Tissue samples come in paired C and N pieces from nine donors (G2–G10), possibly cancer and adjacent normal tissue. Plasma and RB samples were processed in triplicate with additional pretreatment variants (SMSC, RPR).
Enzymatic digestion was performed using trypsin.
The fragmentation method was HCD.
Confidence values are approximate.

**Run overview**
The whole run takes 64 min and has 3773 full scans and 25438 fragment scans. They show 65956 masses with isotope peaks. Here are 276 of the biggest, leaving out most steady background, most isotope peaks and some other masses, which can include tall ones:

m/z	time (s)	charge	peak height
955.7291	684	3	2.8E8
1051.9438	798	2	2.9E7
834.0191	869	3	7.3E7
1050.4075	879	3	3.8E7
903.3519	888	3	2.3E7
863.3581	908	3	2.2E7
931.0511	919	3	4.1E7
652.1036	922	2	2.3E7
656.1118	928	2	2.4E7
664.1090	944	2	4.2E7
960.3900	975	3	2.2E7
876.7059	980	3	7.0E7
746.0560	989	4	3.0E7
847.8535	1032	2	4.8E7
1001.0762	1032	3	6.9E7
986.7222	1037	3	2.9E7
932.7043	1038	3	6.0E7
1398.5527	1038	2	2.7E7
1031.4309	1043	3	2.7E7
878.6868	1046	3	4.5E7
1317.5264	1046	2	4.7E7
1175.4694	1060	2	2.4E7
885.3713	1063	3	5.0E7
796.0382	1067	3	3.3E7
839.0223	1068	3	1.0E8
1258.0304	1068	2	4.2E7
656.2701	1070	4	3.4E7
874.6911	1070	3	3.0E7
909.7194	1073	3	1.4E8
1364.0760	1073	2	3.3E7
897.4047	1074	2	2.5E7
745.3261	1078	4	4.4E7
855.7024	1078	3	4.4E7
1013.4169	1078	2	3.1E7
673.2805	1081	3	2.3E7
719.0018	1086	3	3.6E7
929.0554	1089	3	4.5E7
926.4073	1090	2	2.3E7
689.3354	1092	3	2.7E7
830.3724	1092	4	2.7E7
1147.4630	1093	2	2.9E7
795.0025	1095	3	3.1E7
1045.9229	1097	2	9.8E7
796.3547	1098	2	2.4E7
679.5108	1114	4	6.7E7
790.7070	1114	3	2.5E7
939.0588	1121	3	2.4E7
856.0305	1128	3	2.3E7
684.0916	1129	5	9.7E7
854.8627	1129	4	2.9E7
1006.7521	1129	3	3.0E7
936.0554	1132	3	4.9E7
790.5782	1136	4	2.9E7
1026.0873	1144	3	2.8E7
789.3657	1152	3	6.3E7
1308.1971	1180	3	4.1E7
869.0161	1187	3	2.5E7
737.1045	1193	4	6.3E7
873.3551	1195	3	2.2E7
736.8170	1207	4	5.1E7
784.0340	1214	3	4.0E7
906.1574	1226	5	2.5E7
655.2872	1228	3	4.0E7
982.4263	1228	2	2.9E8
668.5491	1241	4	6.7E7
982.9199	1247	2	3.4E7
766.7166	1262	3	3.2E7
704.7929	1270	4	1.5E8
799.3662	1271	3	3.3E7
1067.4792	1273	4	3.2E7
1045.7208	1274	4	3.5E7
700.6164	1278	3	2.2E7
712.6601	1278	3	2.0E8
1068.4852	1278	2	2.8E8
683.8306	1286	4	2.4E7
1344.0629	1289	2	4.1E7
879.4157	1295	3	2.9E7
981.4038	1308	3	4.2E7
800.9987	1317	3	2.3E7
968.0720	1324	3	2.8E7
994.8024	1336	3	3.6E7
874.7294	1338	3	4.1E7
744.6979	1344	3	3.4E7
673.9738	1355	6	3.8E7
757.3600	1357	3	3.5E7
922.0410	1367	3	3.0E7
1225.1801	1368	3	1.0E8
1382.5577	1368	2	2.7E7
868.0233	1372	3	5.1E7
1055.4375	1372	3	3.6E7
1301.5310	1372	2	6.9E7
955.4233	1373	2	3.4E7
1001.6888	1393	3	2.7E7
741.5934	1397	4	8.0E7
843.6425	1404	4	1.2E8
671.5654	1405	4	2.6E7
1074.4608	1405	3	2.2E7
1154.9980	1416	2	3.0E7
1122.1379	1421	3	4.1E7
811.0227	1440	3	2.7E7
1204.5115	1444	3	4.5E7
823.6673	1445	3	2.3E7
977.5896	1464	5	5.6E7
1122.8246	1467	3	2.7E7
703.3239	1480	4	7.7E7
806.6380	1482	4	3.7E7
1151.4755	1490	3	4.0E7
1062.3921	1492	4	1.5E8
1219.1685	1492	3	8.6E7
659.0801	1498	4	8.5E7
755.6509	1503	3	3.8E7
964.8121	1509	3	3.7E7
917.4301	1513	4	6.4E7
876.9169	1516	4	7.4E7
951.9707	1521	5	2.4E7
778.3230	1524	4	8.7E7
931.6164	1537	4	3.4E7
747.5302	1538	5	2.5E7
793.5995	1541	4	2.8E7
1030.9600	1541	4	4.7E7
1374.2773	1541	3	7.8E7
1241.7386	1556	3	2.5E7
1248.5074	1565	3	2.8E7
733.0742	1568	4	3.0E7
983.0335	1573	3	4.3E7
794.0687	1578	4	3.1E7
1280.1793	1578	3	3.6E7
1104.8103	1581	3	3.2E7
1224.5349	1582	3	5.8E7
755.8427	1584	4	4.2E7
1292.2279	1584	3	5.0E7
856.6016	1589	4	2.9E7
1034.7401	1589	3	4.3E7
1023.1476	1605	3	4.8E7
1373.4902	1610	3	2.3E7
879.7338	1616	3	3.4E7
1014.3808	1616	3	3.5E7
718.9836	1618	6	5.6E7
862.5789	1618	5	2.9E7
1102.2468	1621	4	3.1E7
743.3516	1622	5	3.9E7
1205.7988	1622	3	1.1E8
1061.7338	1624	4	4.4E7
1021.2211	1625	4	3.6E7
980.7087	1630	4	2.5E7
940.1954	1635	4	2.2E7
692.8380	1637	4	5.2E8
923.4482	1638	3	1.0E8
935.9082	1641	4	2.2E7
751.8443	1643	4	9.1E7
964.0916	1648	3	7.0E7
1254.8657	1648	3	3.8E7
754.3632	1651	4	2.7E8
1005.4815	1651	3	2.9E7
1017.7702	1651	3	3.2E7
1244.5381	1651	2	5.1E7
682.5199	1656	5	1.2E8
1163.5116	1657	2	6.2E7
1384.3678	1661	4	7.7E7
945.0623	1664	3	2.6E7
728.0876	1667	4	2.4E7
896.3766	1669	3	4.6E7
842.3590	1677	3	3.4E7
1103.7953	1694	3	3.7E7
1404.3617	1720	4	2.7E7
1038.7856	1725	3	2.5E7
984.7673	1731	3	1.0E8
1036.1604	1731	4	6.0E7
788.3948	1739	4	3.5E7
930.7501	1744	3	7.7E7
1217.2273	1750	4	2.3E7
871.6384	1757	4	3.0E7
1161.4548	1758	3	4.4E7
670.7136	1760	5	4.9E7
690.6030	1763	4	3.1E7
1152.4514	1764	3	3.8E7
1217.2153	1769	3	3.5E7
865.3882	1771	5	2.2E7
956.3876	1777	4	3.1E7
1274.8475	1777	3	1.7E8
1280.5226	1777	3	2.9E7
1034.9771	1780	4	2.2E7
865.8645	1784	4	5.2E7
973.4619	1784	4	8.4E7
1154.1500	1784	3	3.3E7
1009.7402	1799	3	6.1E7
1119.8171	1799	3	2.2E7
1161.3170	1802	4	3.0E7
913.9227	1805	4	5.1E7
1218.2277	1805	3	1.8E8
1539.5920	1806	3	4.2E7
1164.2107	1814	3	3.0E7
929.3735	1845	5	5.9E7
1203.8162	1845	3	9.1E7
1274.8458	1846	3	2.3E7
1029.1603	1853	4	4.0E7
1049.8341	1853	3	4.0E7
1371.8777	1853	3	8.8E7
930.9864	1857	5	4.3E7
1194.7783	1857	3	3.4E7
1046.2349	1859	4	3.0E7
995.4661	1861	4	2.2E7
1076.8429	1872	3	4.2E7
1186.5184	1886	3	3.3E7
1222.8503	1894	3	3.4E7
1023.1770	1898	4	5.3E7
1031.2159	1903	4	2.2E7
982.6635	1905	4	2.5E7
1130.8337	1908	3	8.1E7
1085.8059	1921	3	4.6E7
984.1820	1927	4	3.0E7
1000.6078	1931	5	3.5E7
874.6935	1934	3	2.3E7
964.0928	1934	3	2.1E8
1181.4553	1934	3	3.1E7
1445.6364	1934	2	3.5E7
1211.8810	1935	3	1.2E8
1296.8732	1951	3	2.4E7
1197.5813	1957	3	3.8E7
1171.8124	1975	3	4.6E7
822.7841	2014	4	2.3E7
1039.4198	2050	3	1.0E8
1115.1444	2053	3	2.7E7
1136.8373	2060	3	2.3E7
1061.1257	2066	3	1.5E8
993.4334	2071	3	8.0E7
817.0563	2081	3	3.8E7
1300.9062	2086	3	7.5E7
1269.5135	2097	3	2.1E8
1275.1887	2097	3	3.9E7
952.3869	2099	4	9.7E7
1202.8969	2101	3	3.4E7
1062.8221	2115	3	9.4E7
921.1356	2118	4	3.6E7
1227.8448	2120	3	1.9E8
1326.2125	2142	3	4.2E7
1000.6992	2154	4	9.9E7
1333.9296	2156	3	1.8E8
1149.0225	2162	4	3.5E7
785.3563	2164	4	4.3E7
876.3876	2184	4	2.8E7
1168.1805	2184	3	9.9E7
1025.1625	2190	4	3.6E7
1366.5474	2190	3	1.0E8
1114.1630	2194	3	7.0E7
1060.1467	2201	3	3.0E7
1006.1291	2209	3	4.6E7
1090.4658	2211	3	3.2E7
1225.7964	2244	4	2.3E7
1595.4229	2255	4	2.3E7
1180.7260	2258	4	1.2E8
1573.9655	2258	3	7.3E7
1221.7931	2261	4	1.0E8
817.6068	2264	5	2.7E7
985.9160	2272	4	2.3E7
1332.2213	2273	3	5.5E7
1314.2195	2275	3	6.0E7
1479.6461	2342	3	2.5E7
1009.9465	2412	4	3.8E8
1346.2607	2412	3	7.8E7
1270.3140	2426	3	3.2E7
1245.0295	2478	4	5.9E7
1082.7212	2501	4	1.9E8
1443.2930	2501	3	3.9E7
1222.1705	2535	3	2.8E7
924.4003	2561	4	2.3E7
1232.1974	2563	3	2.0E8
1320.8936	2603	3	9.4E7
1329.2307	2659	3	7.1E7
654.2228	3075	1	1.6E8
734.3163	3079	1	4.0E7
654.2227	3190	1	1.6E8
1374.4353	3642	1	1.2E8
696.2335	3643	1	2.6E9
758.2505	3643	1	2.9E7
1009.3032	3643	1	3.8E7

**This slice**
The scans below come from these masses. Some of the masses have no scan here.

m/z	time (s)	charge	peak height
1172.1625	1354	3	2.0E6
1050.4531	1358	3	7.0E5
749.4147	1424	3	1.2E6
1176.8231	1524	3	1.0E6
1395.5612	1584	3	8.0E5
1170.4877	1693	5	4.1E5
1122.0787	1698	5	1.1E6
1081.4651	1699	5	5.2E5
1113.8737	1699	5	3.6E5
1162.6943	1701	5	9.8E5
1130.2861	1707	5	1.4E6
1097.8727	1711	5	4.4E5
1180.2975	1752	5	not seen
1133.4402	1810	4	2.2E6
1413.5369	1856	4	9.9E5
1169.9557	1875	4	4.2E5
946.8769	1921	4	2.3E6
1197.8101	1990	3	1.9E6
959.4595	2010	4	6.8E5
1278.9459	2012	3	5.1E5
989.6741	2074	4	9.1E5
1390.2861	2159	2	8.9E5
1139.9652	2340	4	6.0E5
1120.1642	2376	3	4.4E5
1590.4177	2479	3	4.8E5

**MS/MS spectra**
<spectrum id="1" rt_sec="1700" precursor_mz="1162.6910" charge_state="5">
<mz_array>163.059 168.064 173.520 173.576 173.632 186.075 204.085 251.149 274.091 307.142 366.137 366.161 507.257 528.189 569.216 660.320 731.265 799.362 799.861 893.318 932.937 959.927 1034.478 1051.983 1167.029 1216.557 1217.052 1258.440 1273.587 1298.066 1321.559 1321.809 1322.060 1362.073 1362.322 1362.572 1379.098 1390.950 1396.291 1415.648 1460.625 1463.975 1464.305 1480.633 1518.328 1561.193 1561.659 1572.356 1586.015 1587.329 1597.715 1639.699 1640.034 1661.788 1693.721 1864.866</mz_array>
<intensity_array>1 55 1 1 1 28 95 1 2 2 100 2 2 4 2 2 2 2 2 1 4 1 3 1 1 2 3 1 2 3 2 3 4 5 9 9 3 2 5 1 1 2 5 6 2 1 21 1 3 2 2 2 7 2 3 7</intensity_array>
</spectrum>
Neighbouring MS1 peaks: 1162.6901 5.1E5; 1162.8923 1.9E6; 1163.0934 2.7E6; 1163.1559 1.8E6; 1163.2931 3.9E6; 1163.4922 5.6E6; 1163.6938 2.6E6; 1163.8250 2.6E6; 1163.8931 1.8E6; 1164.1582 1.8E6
Ions assigned: 307.142 -> y2 +C(+57.02)K | 507.257 -> y4 +TV | 660.320 -> b5 | 1597.715 -> b13 | 799.362 -> b13²⁺ | 959.927 -> b16²⁺ +GTY | 1051.983 -> b18²⁺ +LA | 1167.029 -> b20²⁺ +TE | 1216.557 -> b21²⁺ +V | 1273.587 -> b22²⁺ +N | 168.064 -> oxonium HexNAc-2H2O | 186.075 -> oxonium HexNAc-H2O | 204.085 -> oxonium HexNAc | 366.137 -> oxonium HexHexNAc | 528.189 -> oxonium Hex2HexNAc | 1396.291 -> Y1³⁺ | 1463.975 -> Y2³⁺ | 799.861 -> b13²⁺ isotope | 1217.052 -> b21²⁺ isotope | 1464.305 -> Y2³⁺ isotope
Leading candidate: RC(+57.02)SQKPVTHC(+57.02)VEDGTYLATEVNPADTC(+57.02)C(+57.02)N(+1825.66)ITVC(+57.02)K (fairly high)

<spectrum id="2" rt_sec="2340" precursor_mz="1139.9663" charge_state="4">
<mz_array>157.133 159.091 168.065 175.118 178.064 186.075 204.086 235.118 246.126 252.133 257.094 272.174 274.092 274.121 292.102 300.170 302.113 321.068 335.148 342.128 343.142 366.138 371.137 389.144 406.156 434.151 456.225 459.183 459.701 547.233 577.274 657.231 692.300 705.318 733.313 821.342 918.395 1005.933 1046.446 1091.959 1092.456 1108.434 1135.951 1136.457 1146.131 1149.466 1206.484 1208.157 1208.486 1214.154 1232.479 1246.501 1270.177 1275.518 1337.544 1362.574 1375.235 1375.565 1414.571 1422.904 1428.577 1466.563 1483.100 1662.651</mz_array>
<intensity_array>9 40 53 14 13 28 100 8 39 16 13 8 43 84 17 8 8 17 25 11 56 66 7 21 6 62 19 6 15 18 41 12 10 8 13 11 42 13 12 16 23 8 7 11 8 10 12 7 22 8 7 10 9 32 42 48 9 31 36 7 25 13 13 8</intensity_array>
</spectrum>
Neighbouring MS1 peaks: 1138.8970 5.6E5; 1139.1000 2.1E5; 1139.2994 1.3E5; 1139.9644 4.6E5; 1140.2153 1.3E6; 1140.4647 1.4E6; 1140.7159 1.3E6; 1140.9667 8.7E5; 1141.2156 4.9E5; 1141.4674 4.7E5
Ions assigned: 175.118 -> y1 +R | 335.148 -> y2 +C(+57.02) | 577.274 -> y4 +IE | 692.300 -> y5 +D | 821.342 -> y6 +E | 918.395 -> y7 +P | 459.701 -> y7²⁺ | 1046.446 -> y9 +GA | 1206.484 -> y10 +C(+57.02) | 1362.574 -> y12 +GV | 1005.933 -> y17²⁺ | 1091.959 -> y19²⁺ +GD | 1149.466 -> y20²⁺ +D | 1414.571 -> y26²⁺ | 1483.100 -> y27²⁺ +H | 1108.434 -> y30³⁺ +NED | 1146.131 -> y31³⁺ +I | 1208.157 -> y32³⁺ +W | 1246.501 -> y33³⁺ +D | 1275.518 -> y34³⁺ +S | 1337.544 -> y35³⁺ +W | 1375.235 -> y36³⁺ +L | 1428.577 -> y37³⁺ +C(+57.02) | 274.121 -> b2 +LC(+57.02) | 434.151 -> b3 +C(+57.02) | 547.233 -> b4 +L | 733.313 -> b5 +W | 246.126 -> a2 | 406.156 -> a3 | 705.318 -> a5 | 235.118 -> internal-HP | 272.174 -> internal-LW-CO | 300.170 -> internal-LW | 302.113 -> internal-DW | 321.068 -> internal-C(+57.02)C(+57.02) | 342.128 -> internal-PED | 371.137 -> internal-WSD-H2O | 389.144 -> internal-WSD | 159.091 -> Imm-W | 1092.456 -> y19²⁺ isotope | 1208.486 -> y32³⁺ isotope | 1375.565 -> y36³⁺ isotope
Leading candidate: LC(+57.02)C(+57.02)LWSDWINEDHPSSGSDDGDRETFDGVC(+57.02)GAPEDIEC(+57.02)R (high)

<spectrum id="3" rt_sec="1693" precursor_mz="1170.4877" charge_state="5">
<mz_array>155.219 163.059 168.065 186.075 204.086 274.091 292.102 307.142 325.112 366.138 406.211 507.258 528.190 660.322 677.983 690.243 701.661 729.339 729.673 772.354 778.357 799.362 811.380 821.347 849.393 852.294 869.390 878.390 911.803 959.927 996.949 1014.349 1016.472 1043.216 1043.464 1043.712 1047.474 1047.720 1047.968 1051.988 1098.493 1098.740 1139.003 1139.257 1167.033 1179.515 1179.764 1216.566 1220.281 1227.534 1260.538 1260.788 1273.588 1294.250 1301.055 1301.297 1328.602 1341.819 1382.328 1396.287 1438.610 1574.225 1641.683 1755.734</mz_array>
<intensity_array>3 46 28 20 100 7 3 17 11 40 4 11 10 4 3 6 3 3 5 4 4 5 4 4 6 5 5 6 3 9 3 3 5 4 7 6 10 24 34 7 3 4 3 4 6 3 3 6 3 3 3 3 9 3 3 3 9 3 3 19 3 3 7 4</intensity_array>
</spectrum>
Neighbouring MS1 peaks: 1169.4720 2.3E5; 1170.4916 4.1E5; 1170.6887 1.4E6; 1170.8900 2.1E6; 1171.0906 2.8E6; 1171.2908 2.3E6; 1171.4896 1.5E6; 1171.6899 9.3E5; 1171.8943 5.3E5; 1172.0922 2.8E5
Ions assigned: 307.142 -> y2 +C(+57.02)K | 406.211 -> y3 +V | 507.258 -> y4 +T | 1438.610 -> y12 | 660.322 -> b5 | 799.362 -> b13²⁺ | 878.390 -> b15²⁺ +GT | 959.927 -> b16²⁺ +Y | 1016.472 -> b17²⁺ +L | 677.983 -> b17³⁺ | 1051.988 -> b18²⁺ +A | 701.661 -> b18³⁺ | 1167.033 -> b20²⁺ +TE | 778.357 -> b20³⁺ | 1216.566 -> b21²⁺ +V | 811.380 -> b21³⁺ | 1273.588 -> b22²⁺ +N | 849.393 -> b22³⁺ | 869.390 -> b15-H2O²⁺ | 168.065 -> oxonium HexNAc-2H2O | 186.075 -> oxonium HexNAc-H2O | 204.086 -> oxonium HexNAc | 366.138 -> oxonium HexHexNAc | 528.190 -> oxonium Hex2HexNAc | 1047.474 -> Y1⁴⁺ | 1328.602 -> Y0³⁺ | 1396.287 -> Y1³⁺ | 1047.720 -> Y1⁴⁺ isotope | 1047.968 -> Y1⁴⁺ 2nd isotope
Leading candidate: RC(+57.02)SQKPVTHC(+57.02)VEDGTYLATEVNPADTC(+57.02)C(+57.02)NITVC(+57.02)K with an N-glycan of about 1865 Da, composition not settled (fairly high)

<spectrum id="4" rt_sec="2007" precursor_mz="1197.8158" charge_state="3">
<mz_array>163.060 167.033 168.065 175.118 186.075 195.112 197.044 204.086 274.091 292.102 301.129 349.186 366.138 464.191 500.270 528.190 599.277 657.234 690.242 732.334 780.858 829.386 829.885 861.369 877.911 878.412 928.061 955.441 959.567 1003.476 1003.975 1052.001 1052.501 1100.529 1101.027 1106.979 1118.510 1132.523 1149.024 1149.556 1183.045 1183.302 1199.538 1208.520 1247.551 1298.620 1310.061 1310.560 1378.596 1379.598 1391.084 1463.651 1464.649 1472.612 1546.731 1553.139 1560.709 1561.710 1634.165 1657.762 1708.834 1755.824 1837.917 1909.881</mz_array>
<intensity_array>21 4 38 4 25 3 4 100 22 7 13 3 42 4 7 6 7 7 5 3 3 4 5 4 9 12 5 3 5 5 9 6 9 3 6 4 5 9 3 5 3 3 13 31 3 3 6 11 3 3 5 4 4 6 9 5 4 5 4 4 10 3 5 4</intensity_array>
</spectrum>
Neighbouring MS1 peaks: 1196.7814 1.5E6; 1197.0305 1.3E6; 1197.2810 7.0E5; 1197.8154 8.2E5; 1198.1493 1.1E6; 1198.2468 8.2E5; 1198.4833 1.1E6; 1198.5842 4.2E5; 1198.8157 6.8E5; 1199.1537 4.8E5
Ions assigned: 175.118 -> y1 +R | 599.277 -> y5 | 861.369 -> y7 +FD | 1132.523 -> y10 +GTL | 1247.551 -> y11 +D | 1378.596 -> y12 +M | 301.129 -> b2 +YH | 464.191 -> b3 +Y | 1560.709 -> y14-H2O | 780.858 -> y14-H2O²⁺ | 168.065 -> oxonium HexNAc-2H2O | 186.075 -> oxonium HexNAc-H2O | 204.086 -> oxonium HexNAc | 366.138 -> oxonium HexHexNAc | 528.190 -> oxonium Hex2HexNAc | 1106.979 -> Y0²⁺ | 1208.520 -> Y1²⁺ | 1310.061 -> Y2²⁺ | 1391.084 -> Y3²⁺ | 1553.139 -> Y5²⁺ | 1310.560 -> Y2²⁺ isotope | 1379.598 -> y12 isotope | 1561.710 -> y14-H2O isotope
Leading candidate: YHYNGSLMDGTLFDSSYSR carrying about 1378 Da of N-glycan of unsettled composition (fairly high)

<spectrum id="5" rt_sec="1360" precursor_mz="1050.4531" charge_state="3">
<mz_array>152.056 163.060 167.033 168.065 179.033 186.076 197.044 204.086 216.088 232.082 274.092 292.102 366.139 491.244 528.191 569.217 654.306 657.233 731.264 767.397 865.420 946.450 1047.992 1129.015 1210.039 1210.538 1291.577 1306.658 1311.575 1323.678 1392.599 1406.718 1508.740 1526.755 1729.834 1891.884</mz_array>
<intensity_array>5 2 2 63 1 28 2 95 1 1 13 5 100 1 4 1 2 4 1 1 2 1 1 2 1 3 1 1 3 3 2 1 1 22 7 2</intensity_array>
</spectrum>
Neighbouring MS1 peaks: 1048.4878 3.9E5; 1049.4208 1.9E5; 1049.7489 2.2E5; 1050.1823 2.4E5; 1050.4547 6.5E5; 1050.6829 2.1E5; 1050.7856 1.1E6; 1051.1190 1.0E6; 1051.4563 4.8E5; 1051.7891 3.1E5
Ions assigned: 491.244 -> y4 | 654.306 -> y5 +Y | 767.397 -> y6 +L | 168.065 -> oxonium HexNAc-2H2O | 186.076 -> oxonium HexNAc-H2O | 204.086 -> oxonium HexNAc | 366.139 -> oxonium HexHexNAc | 528.191 -> oxonium Hex2HexNAc | 865.420 -> Y2²⁺ | 946.450 -> Y3²⁺ | 1323.678 -> Y0 | 1526.755 -> Y1 | 1729.834 -> Y2 | 1891.884 -> Y3
Leading candidate: IVNETLYENTK, glycosylated (about 1826 Da of glycan, composition uncertain) (fairly high)

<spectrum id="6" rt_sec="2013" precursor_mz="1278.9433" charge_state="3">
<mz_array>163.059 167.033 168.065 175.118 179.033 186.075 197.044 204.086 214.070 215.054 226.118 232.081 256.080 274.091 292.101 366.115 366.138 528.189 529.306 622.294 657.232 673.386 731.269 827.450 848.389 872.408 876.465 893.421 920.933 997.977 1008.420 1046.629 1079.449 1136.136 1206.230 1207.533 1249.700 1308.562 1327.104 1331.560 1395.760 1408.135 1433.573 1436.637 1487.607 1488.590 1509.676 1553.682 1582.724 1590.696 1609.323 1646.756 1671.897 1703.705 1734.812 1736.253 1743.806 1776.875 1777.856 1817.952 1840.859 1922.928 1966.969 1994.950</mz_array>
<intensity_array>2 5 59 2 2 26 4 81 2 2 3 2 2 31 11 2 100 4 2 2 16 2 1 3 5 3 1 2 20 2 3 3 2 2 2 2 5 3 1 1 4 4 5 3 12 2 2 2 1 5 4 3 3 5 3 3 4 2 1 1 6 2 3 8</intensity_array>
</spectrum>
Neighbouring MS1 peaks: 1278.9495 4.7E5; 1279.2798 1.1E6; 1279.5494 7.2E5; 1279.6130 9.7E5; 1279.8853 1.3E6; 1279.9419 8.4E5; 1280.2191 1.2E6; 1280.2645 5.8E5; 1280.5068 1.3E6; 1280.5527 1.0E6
Ions assigned: 175.118 -> y1 +R | 622.294 -> y5 | 848.389 -> y7 +PE | 1008.420 -> y8 +C(+57.02) | 1079.449 -> y9 +A | 1308.562 -> y11 +TQ | 1646.756 -> y14 +PLQ | 1743.806 -> y15 +P | 872.408 -> y15²⁺ | 1840.859 -> y16 +P | 920.933 -> y16²⁺ | 1582.724 -> y29²⁺ | 1206.230 -> y34³⁺ | 827.450 -> b8 | 1994.950 -> b20 | 997.977 -> b20²⁺
Leading candidate: AFPQLGGRPGPEGEGSLESQPPPLQTQAC(+57.02)PESSC(+57.02)LR (fairly high)

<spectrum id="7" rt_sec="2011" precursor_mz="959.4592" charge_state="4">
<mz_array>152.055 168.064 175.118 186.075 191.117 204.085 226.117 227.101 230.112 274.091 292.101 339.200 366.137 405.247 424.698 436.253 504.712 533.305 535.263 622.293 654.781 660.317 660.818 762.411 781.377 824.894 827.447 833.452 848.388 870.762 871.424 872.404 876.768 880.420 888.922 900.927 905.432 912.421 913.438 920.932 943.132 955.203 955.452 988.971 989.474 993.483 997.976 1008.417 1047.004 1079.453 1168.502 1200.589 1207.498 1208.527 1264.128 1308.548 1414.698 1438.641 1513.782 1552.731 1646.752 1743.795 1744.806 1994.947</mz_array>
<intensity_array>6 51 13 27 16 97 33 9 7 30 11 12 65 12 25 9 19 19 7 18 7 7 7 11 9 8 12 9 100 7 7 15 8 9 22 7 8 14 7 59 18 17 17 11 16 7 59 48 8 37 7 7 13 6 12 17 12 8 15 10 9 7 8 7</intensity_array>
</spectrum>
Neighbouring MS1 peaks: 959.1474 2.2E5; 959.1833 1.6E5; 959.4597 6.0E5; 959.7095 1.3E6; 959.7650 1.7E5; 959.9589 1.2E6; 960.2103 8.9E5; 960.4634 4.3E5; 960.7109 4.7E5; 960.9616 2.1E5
Same neutral mass as scan 6, at another charge and at about the same time. The peaks in common include scan 6's y7, y8, y9, y11, y14, y15, y15²⁺ and y16²⁺.
Ions assigned: 175.118 -> y1 +R | 535.263 -> y4 +SC(+57.02)L | 622.293 -> y5 +S | 848.388 -> y7 +PE | 424.698 -> y7²⁺ | 1008.417 -> y8 +C(+57.02) | 504.712 -> y8²⁺ | 1079.453 -> y9 +A | 1308.548 -> y11 +TQ | 654.781 -> y11²⁺ | 1646.752 -> y14 +PLQ | 1743.795 -> y15 +P | 872.404 -> y15²⁺ | 920.932 -> y16²⁺ +P | 827.447 -> b8 | 1994.947 -> b20 | 997.976 -> b20²⁺ | 1264.128 -> b25²⁺ | 912.421 -> y16-NH3²⁺ | 988.971 -> b20-H2O²⁺ | 191.117 -> a2 | 955.203 -> p-NH3⁴⁺ | 226.117 -> internal-PQ | 227.101 -> internal-PE | 230.112 -> internal-QT | 339.200 -> internal-PQL | 405.247 -> internal-PPPL | 436.253 -> internal-PPLQ | 533.305 -> internal-PPPLQ | 955.452 -> p-NH3⁴⁺ isotope | 989.474 -> b20-H2O²⁺ isotope | 1744.806 -> y15 isotope
Leading candidate: AFPQLGGRPGPEGEGSLESQPPPLQTQAC(+57.02)PESSC(+57.02)LR (fairly high)

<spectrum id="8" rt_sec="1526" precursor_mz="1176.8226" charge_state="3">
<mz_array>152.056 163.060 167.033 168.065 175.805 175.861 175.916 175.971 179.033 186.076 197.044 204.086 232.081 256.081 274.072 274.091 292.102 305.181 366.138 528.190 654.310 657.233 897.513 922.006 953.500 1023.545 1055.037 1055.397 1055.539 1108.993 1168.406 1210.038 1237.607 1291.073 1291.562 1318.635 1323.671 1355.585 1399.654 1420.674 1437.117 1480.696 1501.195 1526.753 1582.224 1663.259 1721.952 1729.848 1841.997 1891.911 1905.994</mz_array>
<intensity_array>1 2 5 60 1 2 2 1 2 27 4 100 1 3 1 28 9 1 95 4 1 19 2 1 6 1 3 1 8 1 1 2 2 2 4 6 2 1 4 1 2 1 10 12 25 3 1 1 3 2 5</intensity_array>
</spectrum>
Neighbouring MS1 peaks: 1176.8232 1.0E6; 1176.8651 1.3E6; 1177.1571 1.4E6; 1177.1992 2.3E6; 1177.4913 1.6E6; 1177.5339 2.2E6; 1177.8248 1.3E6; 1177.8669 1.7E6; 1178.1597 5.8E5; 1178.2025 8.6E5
Ions assigned: nothing assigned
Leading candidate: unidentified

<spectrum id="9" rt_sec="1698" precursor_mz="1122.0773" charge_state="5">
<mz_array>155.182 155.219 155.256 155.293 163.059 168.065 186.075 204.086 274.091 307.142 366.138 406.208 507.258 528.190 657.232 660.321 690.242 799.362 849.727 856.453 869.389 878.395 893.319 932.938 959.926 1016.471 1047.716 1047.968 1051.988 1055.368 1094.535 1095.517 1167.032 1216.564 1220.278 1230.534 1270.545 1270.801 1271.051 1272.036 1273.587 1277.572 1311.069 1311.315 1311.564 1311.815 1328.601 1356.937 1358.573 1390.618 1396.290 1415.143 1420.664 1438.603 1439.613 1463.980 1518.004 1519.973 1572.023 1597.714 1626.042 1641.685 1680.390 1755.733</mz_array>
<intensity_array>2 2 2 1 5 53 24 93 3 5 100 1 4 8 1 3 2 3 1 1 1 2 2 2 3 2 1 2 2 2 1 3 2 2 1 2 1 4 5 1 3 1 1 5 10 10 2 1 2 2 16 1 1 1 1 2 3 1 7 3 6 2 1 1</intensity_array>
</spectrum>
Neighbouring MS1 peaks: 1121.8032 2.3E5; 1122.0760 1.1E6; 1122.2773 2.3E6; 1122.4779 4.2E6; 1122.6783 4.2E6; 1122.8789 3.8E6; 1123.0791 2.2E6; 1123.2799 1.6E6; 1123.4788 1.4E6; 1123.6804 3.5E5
Ions assigned: 307.142 -> y2 +C(+57.02)K | 406.208 -> y3 +V | 507.258 -> y4 +T | 1438.603 -> y12 | 660.321 -> b5 | 1597.714 -> b13 | 799.362 -> b13²⁺ | 878.395 -> b15²⁺ +GT | 959.926 -> b16²⁺ +Y | 1016.471 -> b17²⁺ +L | 1051.988 -> b18²⁺ +A | 1167.032 -> b20²⁺ +TE | 1216.564 -> b21²⁺ +V | 1273.587 -> b22²⁺ +N | 1415.143 -> b25²⁺ +PAD | 869.389 -> b15-H2O²⁺ | 168.065 -> oxonium HexNAc-2H2O | 186.075 -> oxonium HexNAc-H2O | 204.086 -> oxonium HexNAc | 366.138 -> oxonium HexHexNAc | 528.190 -> oxonium Hex2HexNAc | 1328.601 -> Y0³⁺ | 1396.290 -> Y1³⁺ | 1463.980 -> Y2³⁺ | 1518.004 -> Y3³⁺ | 1572.023 -> Y4³⁺ | 1626.042 -> Y5³⁺ | 1439.613 -> y12 isotope
Leading candidate: RC(+57.02)SQKPVTHC(+57.02)VEDGTYLATEVNPADTC(+57.02)C(+57.02)NITVC(+57.02)K carrying about 1623 Da of N-glycan of unsettled composition (fairly high)

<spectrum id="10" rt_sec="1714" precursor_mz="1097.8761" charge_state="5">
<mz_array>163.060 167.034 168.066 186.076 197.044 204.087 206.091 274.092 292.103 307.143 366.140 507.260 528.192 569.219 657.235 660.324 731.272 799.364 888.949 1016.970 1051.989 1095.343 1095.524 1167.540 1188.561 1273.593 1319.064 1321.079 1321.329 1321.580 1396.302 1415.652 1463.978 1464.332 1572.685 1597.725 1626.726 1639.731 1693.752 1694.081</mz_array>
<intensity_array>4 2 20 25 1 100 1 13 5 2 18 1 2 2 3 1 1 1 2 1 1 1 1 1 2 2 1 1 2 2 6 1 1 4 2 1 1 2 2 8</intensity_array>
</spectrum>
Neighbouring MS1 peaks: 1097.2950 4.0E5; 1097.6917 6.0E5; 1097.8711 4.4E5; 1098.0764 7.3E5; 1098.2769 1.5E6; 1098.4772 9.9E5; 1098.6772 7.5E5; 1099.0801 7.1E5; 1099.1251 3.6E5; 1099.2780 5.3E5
Ions assigned: nothing assigned
Leading candidate: unidentified

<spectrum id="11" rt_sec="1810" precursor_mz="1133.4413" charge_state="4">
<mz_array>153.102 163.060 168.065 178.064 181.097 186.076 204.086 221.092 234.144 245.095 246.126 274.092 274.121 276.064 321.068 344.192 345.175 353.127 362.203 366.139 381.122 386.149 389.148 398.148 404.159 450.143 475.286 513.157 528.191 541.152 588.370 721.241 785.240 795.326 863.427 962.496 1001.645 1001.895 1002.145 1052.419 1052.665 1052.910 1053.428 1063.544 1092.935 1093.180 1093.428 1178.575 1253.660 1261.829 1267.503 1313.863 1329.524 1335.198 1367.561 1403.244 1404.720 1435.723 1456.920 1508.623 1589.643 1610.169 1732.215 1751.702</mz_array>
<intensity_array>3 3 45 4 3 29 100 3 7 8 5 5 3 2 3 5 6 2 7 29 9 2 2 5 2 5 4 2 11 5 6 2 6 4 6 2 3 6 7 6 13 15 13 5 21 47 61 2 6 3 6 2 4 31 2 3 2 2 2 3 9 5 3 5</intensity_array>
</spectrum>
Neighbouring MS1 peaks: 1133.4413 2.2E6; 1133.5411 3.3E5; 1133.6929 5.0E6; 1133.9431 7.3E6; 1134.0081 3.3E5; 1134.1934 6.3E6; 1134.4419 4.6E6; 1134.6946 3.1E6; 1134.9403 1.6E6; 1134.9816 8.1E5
Ions assigned: 234.144 -> y2 +SK | 362.203 -> y3 +Q | 475.286 -> y4 +I | 588.370 -> y5 +L | 863.427 -> y7 +C(+57.02)D | 962.496 -> y8 +V | 1063.544 -> y9 +T | 1178.575 -> y10 +D | 1367.561 -> y22²⁺ | 1508.623 -> y25²⁺ +PNA | 221.092 -> b2 +YG | 381.122 -> b3 +C(+57.02) | 541.152 -> b4 +C(+57.02) | 785.240 -> b6 +PM(+15.99) | 344.192 -> y3-H2O | 345.175 -> y3-NH3 | 721.241 -> b6-CH4SO | 353.127 -> a3 | 513.157 -> a4 | 168.065 -> oxonium HexNAc-2H2O | 186.076 -> oxonium HexNAc-H2O | 204.086 -> oxonium HexNAc | 366.139 -> oxonium HexHexNAc | 528.191 -> oxonium Hex2HexNAc | 1001.645 -> Y1⁴⁺ | 1052.419 -> Y2⁴⁺ | 1092.935 -> Y3⁴⁺ | 1267.503 -> Y0³⁺ | 1335.198 -> Y1³⁺ | 245.095 -> internal-PM(+15.99) | 276.064 -> internal-C(+57.02)D | 321.068 -> internal-C(+57.02)C(+57.02) | 386.149 -> internal-C(+57.02)PQ | 389.148 -> internal-C(+57.02)DL | 1001.895 -> Y1⁴⁺ isotope | 1002.145 -> Y1⁴⁺ 2nd isotope | 1052.665 -> Y2⁴⁺ isotope | 1052.910 -> Y2⁴⁺ 2nd isotope | 1093.180 -> Y3⁴⁺ isotope | 1093.428 -> Y3⁴⁺ 2nd isotope
Leading candidate: YGC(+57.02)C(+57.02)PM(+15.99)PNATC(+57.02)C(+57.02)SDHLHC(+57.02)C(+57.02)PQDTVC(+57.02)DLIQSK with an N-glycan of about 730 Da, composition not settled (fairly high)

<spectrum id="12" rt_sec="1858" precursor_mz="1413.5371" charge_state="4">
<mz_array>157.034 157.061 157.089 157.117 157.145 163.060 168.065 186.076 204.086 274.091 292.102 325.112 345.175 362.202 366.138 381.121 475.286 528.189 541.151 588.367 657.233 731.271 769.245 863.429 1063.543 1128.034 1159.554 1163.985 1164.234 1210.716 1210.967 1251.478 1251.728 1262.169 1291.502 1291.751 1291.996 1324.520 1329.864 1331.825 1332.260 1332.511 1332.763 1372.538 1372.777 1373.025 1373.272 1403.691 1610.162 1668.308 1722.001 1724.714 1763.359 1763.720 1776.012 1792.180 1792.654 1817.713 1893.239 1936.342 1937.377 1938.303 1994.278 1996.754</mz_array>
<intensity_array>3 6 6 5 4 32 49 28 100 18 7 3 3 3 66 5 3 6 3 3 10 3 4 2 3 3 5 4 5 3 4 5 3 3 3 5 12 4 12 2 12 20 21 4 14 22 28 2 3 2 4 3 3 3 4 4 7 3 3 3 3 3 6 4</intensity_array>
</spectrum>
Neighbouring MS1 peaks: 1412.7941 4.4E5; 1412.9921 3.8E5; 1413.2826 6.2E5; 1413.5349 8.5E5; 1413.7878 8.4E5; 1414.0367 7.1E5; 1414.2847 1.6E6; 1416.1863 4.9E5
Ions assigned: 362.202 -> y3 +QSK | 475.286 -> y4 +I | 588.367 -> y5 +L | 863.429 -> y7 +C(+57.02)D | 1063.543 -> y9 +TV | 1403.691 -> y12 +PQD | 381.121 -> b3 +YGC(+57.02) | 541.151 -> b4 +C(+57.02) | 769.245 -> b6 +PM | 345.175 -> y3-NH3 | 168.065 -> oxonium HexNAc-2H2O | 186.076 -> oxonium HexNAc-H2O | 204.086 -> oxonium HexNAc | 366.138 -> oxonium HexHexNAc | 528.189 -> oxonium Hex2HexNAc | 1262.169 -> Y0³⁺ | 1329.864 -> Y1³⁺ | 1994.278 -> Y1²⁺
Leading candidate: YGC(+57.02)C(+57.02)PMPNATC(+57.02)C(+57.02)SDHLHC(+57.02)C(+57.02)PQDTVC(+57.02)DLIQSK plus an N-glycan near 1867 Da; its composition is open (fairly high)

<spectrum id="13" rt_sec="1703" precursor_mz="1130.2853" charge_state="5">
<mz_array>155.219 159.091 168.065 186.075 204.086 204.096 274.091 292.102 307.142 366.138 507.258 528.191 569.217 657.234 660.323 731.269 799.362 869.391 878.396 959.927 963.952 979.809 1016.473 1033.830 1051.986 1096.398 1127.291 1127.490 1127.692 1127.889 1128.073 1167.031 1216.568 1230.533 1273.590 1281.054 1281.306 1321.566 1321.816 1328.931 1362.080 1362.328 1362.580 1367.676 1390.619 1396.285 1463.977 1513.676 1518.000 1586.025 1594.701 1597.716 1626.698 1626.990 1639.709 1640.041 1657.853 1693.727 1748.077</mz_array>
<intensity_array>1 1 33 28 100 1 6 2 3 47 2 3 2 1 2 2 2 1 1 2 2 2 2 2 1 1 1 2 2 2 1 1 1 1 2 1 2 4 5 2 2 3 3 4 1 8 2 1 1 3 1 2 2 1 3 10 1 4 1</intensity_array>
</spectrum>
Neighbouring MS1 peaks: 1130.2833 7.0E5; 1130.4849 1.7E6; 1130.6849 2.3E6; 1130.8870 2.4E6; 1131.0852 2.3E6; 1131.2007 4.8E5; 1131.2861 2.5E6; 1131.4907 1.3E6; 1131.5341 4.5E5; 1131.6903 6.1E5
Ions assigned: 307.142 -> y2 +C(+57.02)K | 507.258 -> y4 +TV | 660.323 -> b5 | 1597.716 -> b13 | 799.362 -> b13²⁺ | 878.396 -> b15²⁺ +GT | 959.927 -> b16²⁺ +Y | 1016.473 -> b17²⁺ +L | 1051.986 -> b18²⁺ +A | 1167.031 -> b20²⁺ +TE | 1216.568 -> b21²⁺ +V | 1273.590 -> b22²⁺ +N | 869.391 -> b15-H2O²⁺ | 168.065 -> oxonium HexNAc-2H2O | 186.075 -> oxonium HexNAc-H2O | 204.086 -> oxonium HexNAc | 366.138 -> oxonium HexHexNAc | 528.191 -> oxonium Hex2HexNAc | 1396.285 -> Y1³⁺ | 1463.977 -> Y2³⁺ | 1518.000 -> Y3³⁺
Leading candidate: RC(+57.02)SQKPVTHC(+57.02)VEDGTYLATEVNPADTC(+57.02)C(+57.02)NITVC(+57.02)K carrying about 1664 Da of N-glycan of unsettled composition (fairly high)

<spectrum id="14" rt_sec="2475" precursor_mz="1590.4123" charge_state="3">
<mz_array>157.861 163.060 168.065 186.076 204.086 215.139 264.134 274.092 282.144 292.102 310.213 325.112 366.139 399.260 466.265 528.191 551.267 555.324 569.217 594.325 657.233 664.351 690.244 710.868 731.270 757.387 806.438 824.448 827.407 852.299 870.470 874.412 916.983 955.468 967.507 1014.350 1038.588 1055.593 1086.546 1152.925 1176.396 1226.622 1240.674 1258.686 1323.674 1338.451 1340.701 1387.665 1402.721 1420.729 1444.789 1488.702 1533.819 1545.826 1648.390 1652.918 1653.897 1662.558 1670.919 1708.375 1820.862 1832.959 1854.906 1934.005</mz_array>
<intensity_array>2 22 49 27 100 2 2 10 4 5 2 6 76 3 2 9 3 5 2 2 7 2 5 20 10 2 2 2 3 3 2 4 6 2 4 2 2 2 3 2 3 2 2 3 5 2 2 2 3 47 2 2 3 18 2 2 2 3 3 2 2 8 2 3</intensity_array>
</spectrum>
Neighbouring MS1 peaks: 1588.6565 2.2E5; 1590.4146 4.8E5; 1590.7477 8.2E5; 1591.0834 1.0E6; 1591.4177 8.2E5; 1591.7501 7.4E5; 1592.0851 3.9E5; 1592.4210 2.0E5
Ions assigned: nothing assigned
Leading candidate: no peptide assigned

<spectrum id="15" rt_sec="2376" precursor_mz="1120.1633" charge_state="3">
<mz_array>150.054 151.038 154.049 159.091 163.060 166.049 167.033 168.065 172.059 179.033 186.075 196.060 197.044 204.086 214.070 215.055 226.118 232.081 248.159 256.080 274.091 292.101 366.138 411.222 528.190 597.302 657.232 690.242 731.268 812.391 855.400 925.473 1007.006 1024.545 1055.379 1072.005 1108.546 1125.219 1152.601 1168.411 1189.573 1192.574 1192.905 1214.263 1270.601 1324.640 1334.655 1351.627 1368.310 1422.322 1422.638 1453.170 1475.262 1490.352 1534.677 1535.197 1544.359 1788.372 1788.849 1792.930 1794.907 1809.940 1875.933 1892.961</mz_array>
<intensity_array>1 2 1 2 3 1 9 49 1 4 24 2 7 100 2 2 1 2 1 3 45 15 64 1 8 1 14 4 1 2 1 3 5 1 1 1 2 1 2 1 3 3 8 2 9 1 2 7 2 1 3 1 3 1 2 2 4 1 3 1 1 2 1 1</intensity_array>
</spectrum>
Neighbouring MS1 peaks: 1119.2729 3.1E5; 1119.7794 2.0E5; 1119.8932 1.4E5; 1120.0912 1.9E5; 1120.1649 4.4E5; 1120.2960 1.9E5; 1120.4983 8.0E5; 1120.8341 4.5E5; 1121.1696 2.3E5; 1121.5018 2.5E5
Ions assigned: 248.159 -> y2 +TK | 411.222 -> y3 +Y | 597.302 -> y4 +W | 812.391 -> y6 +NT | 925.473 -> y7 +L | 1024.545 -> y8 +V | 1152.601 -> y9 +Q | 168.065 -> oxonium HexNAc-2H2O | 186.075 -> oxonium HexNAc-H2O | 204.086 -> oxonium HexNAc | 274.091 -> oxonium NeuAc-H2O | 292.101 -> oxonium NeuAc | 366.138 -> oxonium HexHexNAc | 528.190 -> oxonium Hex2HexNAc | 657.232 -> oxonium HexHexNAcNeuAc | 1007.006 -> Y1²⁺ | 1108.546 -> Y2²⁺ | 1189.573 -> Y3²⁺ | 1270.601 -> Y4²⁺ | 1351.627 -> Y5²⁺ | 1809.940 -> Y0 | 159.091 -> Imm-W
Leading candidate: LN(+1548.54)DTTLQVLNTWYTK (fairly high)

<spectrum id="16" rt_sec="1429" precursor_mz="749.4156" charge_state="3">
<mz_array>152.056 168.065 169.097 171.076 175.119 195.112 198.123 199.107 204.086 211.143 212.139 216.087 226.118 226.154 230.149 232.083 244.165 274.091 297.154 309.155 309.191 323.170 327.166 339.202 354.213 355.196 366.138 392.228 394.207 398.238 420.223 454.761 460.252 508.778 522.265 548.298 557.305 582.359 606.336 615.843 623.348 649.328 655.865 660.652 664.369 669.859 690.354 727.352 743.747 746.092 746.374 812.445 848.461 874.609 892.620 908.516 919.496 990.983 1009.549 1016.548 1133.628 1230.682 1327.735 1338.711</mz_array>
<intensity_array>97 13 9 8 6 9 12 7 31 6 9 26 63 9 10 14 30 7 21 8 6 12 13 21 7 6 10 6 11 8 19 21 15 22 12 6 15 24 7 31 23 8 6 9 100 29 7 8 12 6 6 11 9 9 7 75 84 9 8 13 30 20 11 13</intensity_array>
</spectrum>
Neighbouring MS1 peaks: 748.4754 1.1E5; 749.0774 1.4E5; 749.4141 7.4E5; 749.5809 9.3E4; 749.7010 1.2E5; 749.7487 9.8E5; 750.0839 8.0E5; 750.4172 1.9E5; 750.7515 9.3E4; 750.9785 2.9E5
Ions assigned: 244.165 -> y2 +PK | 582.359 -> y5 +PLQ | 908.516 -> y8 +PTQ | 454.761 -> y8²⁺ | 1133.628 -> y10 +PQ | 1230.682 -> y11 +P | 615.843 -> y11²⁺ | 1327.735 -> y12 +P | 664.369 -> y12²⁺ | 812.445 -> y15²⁺ +PQA | 230.149 -> b2 +KT | 398.238 -> b4 +PA | 623.348 -> b6 +PQ | 848.461 -> b8 +PQ | 919.496 -> b9 +A | 460.252 -> b9²⁺ | 1016.548 -> b10 +P | 508.778 -> b10²⁺ | 557.305 -> b11²⁺ +P | 1338.711 -> b13 +PQ | 669.859 -> b13²⁺ | 226.154 -> y2-H2O | 354.213 -> y3-H2O | 355.196 -> y3-NH3 | 212.139 -> b2-H2O | 309.191 -> b3-H2O | 548.298 -> b11-H2O²⁺ | 169.097 -> internal-PA | 195.112 -> internal-PP | 198.123 -> internal-PQ-CO | 199.107 -> internal-TP | 211.143 -> internal-PL | 226.118 -> internal-PQ | 297.154 -> internal-APQ | 309.155 -> internal-QPT-H2O | 323.170 -> internal-PQP | 327.166 -> internal-QPT | 339.202 -> internal-QPL | 394.207 -> internal-PAPQ | 420.223 -> internal-PPPQ | 522.265 -> internal-PQPQA | 649.328 -> internal-PPQPTQ
Leading candidate: KTPAPQPQAPPPQPTQPLQPK (high)

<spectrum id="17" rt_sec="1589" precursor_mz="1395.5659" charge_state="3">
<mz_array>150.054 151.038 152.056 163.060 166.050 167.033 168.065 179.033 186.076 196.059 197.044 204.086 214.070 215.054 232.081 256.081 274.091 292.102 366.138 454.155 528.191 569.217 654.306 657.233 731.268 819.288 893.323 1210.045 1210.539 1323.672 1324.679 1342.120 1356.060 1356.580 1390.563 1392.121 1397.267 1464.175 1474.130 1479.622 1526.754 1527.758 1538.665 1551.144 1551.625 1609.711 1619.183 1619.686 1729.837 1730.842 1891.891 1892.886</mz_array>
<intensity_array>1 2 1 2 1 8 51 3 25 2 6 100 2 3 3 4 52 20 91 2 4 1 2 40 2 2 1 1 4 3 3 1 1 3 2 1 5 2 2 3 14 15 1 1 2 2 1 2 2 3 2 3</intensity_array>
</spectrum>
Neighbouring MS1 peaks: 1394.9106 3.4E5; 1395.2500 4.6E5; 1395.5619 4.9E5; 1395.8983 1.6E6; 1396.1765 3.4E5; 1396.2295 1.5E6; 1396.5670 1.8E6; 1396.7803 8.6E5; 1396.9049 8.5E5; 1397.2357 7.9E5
Ions assigned: nothing assigned
Leading candidate: none found

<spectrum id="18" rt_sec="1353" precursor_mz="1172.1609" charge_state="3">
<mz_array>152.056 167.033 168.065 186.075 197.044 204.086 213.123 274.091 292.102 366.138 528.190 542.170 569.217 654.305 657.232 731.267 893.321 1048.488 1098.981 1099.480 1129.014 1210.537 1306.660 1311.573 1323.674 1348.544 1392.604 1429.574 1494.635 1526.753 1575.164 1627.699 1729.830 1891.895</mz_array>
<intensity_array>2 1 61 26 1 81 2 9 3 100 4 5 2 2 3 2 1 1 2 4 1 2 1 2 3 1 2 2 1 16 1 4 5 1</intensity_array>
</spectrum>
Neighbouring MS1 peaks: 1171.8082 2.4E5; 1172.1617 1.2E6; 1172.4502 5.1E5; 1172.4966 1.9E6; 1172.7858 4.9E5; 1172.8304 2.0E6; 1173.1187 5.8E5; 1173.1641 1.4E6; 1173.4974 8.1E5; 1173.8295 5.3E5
Ions assigned: nothing assigned
Leading candidate: no peptide assigned

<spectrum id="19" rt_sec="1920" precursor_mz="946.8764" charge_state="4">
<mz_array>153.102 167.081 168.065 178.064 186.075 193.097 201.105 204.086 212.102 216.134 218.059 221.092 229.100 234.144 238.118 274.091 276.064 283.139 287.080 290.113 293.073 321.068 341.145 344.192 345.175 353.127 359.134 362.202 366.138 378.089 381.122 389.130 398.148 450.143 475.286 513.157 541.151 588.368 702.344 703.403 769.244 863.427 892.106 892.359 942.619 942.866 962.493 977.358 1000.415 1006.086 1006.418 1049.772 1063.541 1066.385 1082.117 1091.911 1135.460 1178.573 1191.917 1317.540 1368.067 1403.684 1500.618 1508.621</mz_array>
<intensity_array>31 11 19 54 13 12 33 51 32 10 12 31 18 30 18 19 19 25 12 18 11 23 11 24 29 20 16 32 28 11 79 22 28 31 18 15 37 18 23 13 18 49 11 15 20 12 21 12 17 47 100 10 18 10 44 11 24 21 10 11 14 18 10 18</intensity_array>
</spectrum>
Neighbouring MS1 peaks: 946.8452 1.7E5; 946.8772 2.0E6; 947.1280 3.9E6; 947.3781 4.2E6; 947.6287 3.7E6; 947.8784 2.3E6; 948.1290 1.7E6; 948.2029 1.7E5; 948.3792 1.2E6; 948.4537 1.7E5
Ions assigned: 234.144 -> y2 +SK | 362.202 -> y3 +Q | 475.286 -> y4 +I | 588.368 -> y5 +L | 703.403 -> y6 +D | 863.427 -> y7 +C(+57.02) | 962.493 -> y8 +V | 1063.541 -> y9 +T | 1178.573 -> y10 +D | 1403.684 -> y12 +PQ | 702.344 -> y12²⁺ | 1508.621 -> y25²⁺ | 1006.086 -> y25³⁺ | 1049.772 -> y26³⁺ +M | 1082.117 -> y27³⁺ +P | 1135.460 -> y28³⁺ +C(+57.02) | 221.092 -> b2 +YG | 381.122 -> b3 +C(+57.02) | 541.151 -> b4 +C(+57.02) | 769.244 -> b6 +PM | 1066.385 -> b26³⁺ | 216.134 -> y2-H2O | 344.192 -> y3-H2O | 345.175 -> y3-NH3 | 193.097 -> a2 | 353.127 -> a3 | 513.157 -> a4 | 942.619 -> p-NH3⁴⁺ | 201.105 -> internal-PM-CO | 212.102 -> internal-PN | 218.059 -> internal-GC(+57.02) | 229.100 -> internal-PM | 276.064 -> internal-C(+57.02)D | 283.139 -> internal-PNA | 293.073 -> internal-C(+57.02)C(+57.02)-CO | 321.068 -> internal-C(+57.02)C(+57.02) | 341.145 -> internal-PQD | 378.089 -> internal-GC(+57.02)C(+57.02) | 389.130 -> internal-C(+57.02)PM | 942.866 -> p-NH3⁴⁺ isotope | 1006.418 -> y25³⁺ isotope
Leading candidate: YGC(+57.02)C(+57.02)PMPNATC(+57.02)C(+57.02)SDHLHC(+57.02)C(+57.02)PQDTVC(+57.02)DLIQSK (high)

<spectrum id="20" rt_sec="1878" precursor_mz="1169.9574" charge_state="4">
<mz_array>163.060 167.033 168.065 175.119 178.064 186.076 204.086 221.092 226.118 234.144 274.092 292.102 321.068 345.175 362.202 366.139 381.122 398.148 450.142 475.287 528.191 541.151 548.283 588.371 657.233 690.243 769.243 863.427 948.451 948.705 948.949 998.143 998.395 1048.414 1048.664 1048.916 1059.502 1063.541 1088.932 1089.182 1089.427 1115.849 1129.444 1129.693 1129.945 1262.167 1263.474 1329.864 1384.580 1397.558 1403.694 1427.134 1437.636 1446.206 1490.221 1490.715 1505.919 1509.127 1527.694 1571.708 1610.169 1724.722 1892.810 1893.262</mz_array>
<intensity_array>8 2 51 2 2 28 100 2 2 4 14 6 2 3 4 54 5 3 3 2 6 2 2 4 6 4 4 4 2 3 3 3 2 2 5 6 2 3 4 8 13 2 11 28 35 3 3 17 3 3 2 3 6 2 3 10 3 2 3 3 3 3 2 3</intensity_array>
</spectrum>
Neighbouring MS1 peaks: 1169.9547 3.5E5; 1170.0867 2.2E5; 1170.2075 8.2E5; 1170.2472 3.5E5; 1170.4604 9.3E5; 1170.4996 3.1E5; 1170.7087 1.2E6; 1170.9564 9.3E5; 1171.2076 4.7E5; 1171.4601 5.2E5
Ions assigned: 234.144 -> y2 +SK | 362.202 -> y3 +Q | 475.287 -> y4 +I | 588.371 -> y5 +L | 863.427 -> y7 +C(+57.02)D | 1063.541 -> y9 +TV | 221.092 -> b2 +YG | 381.122 -> b3 +C(+57.02) | 541.151 -> b4 +C(+57.02) | 769.243 -> b6 +PM | 345.175 -> y3-NH3 | 168.065 -> oxonium HexNAc-2H2O | 186.076 -> oxonium HexNAc-H2O | 204.086 -> oxonium HexNAc | 366.139 -> oxonium HexHexNAc | 528.191 -> oxonium Hex2HexNAc | 1048.414 -> Y2⁴⁺ | 1088.932 -> Y3⁴⁺ | 1129.444 -> Y4⁴⁺ | 1262.167 -> Y0³⁺ | 1329.864 -> Y1³⁺ | 1397.558 -> Y2³⁺ | 226.118 -> internal-PQ | 321.068 -> internal-C(+57.02)C(+57.02) | 1048.664 -> Y2⁴⁺ isotope | 1048.916 -> Y2⁴⁺ 2nd isotope | 1089.182 -> Y3⁴⁺ isotope | 1089.427 -> Y3⁴⁺ 2nd isotope | 1129.693 -> Y4⁴⁺ isotope | 1129.945 -> Y4⁴⁺ 2nd isotope
Leading candidate: YGC(+57.02)C(+57.02)PMPNATC(+57.02)C(+57.02)SDHLHC(+57.02)C(+57.02)PQDTVC(+57.02)DLIQSK with an N-glycan of about 892 Da, composition not settled (fairly high)

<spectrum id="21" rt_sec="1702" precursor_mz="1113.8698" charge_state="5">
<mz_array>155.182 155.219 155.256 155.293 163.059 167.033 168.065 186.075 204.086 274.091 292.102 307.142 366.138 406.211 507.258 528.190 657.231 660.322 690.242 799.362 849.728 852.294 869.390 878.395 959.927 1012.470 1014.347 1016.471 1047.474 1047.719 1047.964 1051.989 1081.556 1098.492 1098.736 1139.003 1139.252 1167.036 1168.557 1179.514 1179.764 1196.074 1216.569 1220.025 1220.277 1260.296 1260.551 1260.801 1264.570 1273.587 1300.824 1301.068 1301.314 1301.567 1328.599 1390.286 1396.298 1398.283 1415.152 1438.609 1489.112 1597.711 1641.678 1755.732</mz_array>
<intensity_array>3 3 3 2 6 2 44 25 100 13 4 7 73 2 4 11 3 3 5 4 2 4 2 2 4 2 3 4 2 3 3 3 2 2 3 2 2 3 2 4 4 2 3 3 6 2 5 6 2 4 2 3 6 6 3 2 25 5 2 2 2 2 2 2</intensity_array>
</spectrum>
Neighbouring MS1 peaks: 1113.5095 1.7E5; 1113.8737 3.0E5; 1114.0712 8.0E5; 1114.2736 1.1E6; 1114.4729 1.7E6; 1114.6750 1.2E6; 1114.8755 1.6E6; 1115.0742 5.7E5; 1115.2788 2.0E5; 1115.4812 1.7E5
Ions assigned: 307.142 -> y2 +C(+57.02)K | 406.211 -> y3 +V | 507.258 -> y4 +T | 1438.609 -> y12 | 660.322 -> b5 | 1597.711 -> b13 | 799.362 -> b13²⁺ | 878.395 -> b15²⁺ +GT | 959.927 -> b16²⁺ +Y | 1016.471 -> b17²⁺ +L | 1051.989 -> b18²⁺ +A | 1167.036 -> b20²⁺ +TE | 1216.569 -> b21²⁺ +V | 1273.587 -> b22²⁺ +N | 1415.152 -> b25²⁺ +PAD | 869.390 -> b15-H2O²⁺ | 168.065 -> oxonium HexNAc-2H2O | 186.075 -> oxonium HexNAc-H2O | 204.086 -> oxonium HexNAc | 366.138 -> oxonium HexHexNAc | 528.190 -> oxonium Hex2HexNAc | 1047.474 -> Y1⁴⁺ | 1328.599 -> Y0³⁺ | 1396.298 -> Y1³⁺ | 1047.719 -> Y1⁴⁺ isotope | 1047.964 -> Y1⁴⁺ 2nd isotope
Leading candidate: RC(+57.02)SQKPVTHC(+57.02)VEDGTYLATEVNPADTC(+57.02)C(+57.02)NITVC(+57.02)K with an N-glycan of about 1582 Da, composition not settled (fairly high)

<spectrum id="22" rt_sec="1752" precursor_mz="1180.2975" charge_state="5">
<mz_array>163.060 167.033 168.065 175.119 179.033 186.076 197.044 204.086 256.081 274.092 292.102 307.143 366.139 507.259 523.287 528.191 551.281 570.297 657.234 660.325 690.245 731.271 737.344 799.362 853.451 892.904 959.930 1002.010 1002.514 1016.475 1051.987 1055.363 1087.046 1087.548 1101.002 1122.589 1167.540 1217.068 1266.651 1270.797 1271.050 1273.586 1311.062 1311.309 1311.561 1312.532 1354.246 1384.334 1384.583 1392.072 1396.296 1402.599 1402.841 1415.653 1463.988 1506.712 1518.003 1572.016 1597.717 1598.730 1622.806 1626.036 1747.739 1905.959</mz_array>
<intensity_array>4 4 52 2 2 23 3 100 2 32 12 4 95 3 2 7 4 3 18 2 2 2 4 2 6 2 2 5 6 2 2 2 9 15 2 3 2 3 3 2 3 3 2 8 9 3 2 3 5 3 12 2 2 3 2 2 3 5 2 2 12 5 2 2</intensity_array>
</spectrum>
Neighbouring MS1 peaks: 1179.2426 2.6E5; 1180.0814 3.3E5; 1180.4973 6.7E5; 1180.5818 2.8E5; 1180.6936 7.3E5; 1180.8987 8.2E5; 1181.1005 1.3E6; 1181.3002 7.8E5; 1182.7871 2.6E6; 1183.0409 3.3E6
Ions assigned: 307.143 -> y2 +C(+57.02)K | 507.259 -> y4 +TV | 660.325 -> b5 | 1597.717 -> b13 | 799.362 -> b13²⁺ | 959.930 -> b16²⁺ +GTY | 1016.475 -> b17²⁺ +L | 1051.987 -> b18²⁺ +A | 1273.586 -> b22²⁺ | 168.065 -> oxonium HexNAc-2H2O | 186.076 -> oxonium HexNAc-H2O | 204.086 -> oxonium HexNAc | 274.092 -> oxonium NeuAc-H2O | 292.102 -> oxonium NeuAc | 366.139 -> oxonium HexHexNAc | 528.191 -> oxonium Hex2HexNAc | 657.234 -> oxonium HexHexNAcNeuAc | 1396.296 -> Y1³⁺ | 1463.988 -> Y2³⁺ | 1518.003 -> Y3³⁺ | 1572.016 -> Y4³⁺ | 1626.036 -> Y5³⁺ | 1598.730 -> b13 isotope
Leading candidate: RC(+57.02)SQKPVTHC(+57.02)VEDGTYLATEVNPADTC(+57.02)C(+57.02)N(+1913.68)ITVC(+57.02)K (fairly high)

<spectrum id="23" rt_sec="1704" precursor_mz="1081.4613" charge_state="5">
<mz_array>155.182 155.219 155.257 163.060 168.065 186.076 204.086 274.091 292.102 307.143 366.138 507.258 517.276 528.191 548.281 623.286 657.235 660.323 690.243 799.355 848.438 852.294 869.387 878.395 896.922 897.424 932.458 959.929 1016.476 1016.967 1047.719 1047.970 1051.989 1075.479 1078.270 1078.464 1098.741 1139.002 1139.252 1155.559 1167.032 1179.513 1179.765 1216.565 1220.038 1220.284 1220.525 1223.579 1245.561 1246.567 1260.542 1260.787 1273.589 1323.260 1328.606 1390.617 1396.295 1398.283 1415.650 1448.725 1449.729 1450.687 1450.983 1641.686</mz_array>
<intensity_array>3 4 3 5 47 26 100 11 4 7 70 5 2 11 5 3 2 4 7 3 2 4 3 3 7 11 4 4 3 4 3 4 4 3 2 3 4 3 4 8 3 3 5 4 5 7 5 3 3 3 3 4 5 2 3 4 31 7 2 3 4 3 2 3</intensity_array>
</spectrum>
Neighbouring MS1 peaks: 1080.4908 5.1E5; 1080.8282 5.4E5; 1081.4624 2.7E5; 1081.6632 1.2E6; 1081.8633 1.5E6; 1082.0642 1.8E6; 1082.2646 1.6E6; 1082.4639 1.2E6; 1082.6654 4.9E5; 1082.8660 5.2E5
Ions assigned: 307.143 -> y2 +C(+57.02)K | 507.258 -> y4 +TV | 660.323 -> b5 | 799.355 -> b13²⁺ | 878.395 -> b15²⁺ +GT | 959.929 -> b16²⁺ +Y | 1016.476 -> b17²⁺ +L | 1051.989 -> b18²⁺ +A | 1167.032 -> b20²⁺ +TE | 1216.565 -> b21²⁺ +V | 1273.589 -> b22²⁺ +N | 869.387 -> b15-H2O²⁺ | 168.065 -> oxonium HexNAc-2H2O | 186.076 -> oxonium HexNAc-H2O | 204.086 -> oxonium HexNAc | 366.138 -> oxonium HexHexNAc | 528.191 -> oxonium Hex2HexNAc | 1328.606 -> Y0³⁺ | 1396.295 -> Y1³⁺
Leading candidate: RC(+57.02)SQKPVTHC(+57.02)VEDGTYLATEVNPADTC(+57.02)C(+57.02)NITVC(+57.02)K, glycosylated (about 1419 Da of glycan, composition uncertain) (fairly high)

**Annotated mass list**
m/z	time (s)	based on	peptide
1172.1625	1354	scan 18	no label
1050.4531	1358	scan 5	IVNETLYENTK, glycosylated (about 1826 Da of glycan, composition uncertain)
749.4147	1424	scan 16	KTPAPQPQAPPPQPTQPLQPK
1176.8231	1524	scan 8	no label
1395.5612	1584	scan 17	no label
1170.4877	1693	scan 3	RC(+57.02)SQKPVTHC(+57.02)VEDGTYLATEVNPADTC(+57.02)C(+57.02)NITVC(+57.02)K with an N-glycan of about 1865 Da, composition not settled
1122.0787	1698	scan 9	RC(+57.02)SQKPVTHC(+57.02)VEDGTYLATEVNPADTC(+57.02)C(+57.02)NITVC(+57.02)K, glycosylated (about 1623 Da of glycan, composition uncertain)
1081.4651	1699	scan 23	RC(+57.02)SQKPVTHC(+57.02)VEDGTYLATEVNPADTC(+57.02)C(+57.02)NITVC(+57.02)K, glycosylated (about 1419 Da of glycan, composition uncertain)
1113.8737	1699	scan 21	RC(+57.02)SQKPVTHC(+57.02)VEDGTYLATEVNPADTC(+57.02)C(+57.02)NITVC(+57.02)K with an N-glycan of about 1582 Da, composition not settled
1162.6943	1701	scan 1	RC(+57.02)SQKPVTHC(+57.02)VEDGTYLATEVNPADTC(+57.02)C(+57.02)N(+1825.66)ITVC(+57.02)K
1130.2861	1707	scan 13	RC(+57.02)SQKPVTHC(+57.02)VEDGTYLATEVNPADTC(+57.02)C(+57.02)NITVC(+57.02)K carrying about 1664 Da of N-glycan of unsettled composition
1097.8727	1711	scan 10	no label
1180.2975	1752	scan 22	RC(+57.02)SQKPVTHC(+57.02)VEDGTYLATEVNPADTC(+57.02)C(+57.02)N(+1913.68)ITVC(+57.02)K
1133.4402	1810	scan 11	YGC(+57.02)C(+57.02)PM(+15.99)PNATC(+57.02)C(+57.02)SDHLHC(+57.02)C(+57.02)PQDTVC(+57.02)DLIQSK plus an N-glycan near 730 Da; its composition is open
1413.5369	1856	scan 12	YGC(+57.02)C(+57.02)PMPNATC(+57.02)C(+57.02)SDHLHC(+57.02)C(+57.02)PQDTVC(+57.02)DLIQSK with an N-glycan of about 1867 Da, composition not settled
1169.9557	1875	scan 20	YGC(+57.02)C(+57.02)PMPNATC(+57.02)C(+57.02)SDHLHC(+57.02)C(+57.02)PQDTVC(+57.02)DLIQSK with an N-glycan of about 892 Da, composition not settled
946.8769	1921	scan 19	YGC(+57.02)C(+57.02)PMPNATC(+57.02)C(+57.02)SDHLHC(+57.02)C(+57.02)PQDTVC(+57.02)DLIQSK
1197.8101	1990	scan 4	YHYNGSLMDGTLFDSSYSR plus an N-glycan near 1378 Da; its composition is open
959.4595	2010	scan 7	AFPQLGGRPGPEGEGSLESQPPPLQTQAC(+57.02)PESSC(+57.02)LR
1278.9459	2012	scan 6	AFPQLGGRPGPEGEGSLESQPPPLQTQAC(+57.02)PESSC(+57.02)LR
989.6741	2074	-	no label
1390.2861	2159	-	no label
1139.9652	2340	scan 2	LC(+57.02)C(+57.02)LWSDWINEDHPSSGSDDGDRETFDGVC(+57.02)GAPEDIEC(+57.02)R
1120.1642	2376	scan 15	LN(+1548.54)DTTLQVLNTWYTK
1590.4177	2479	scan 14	no label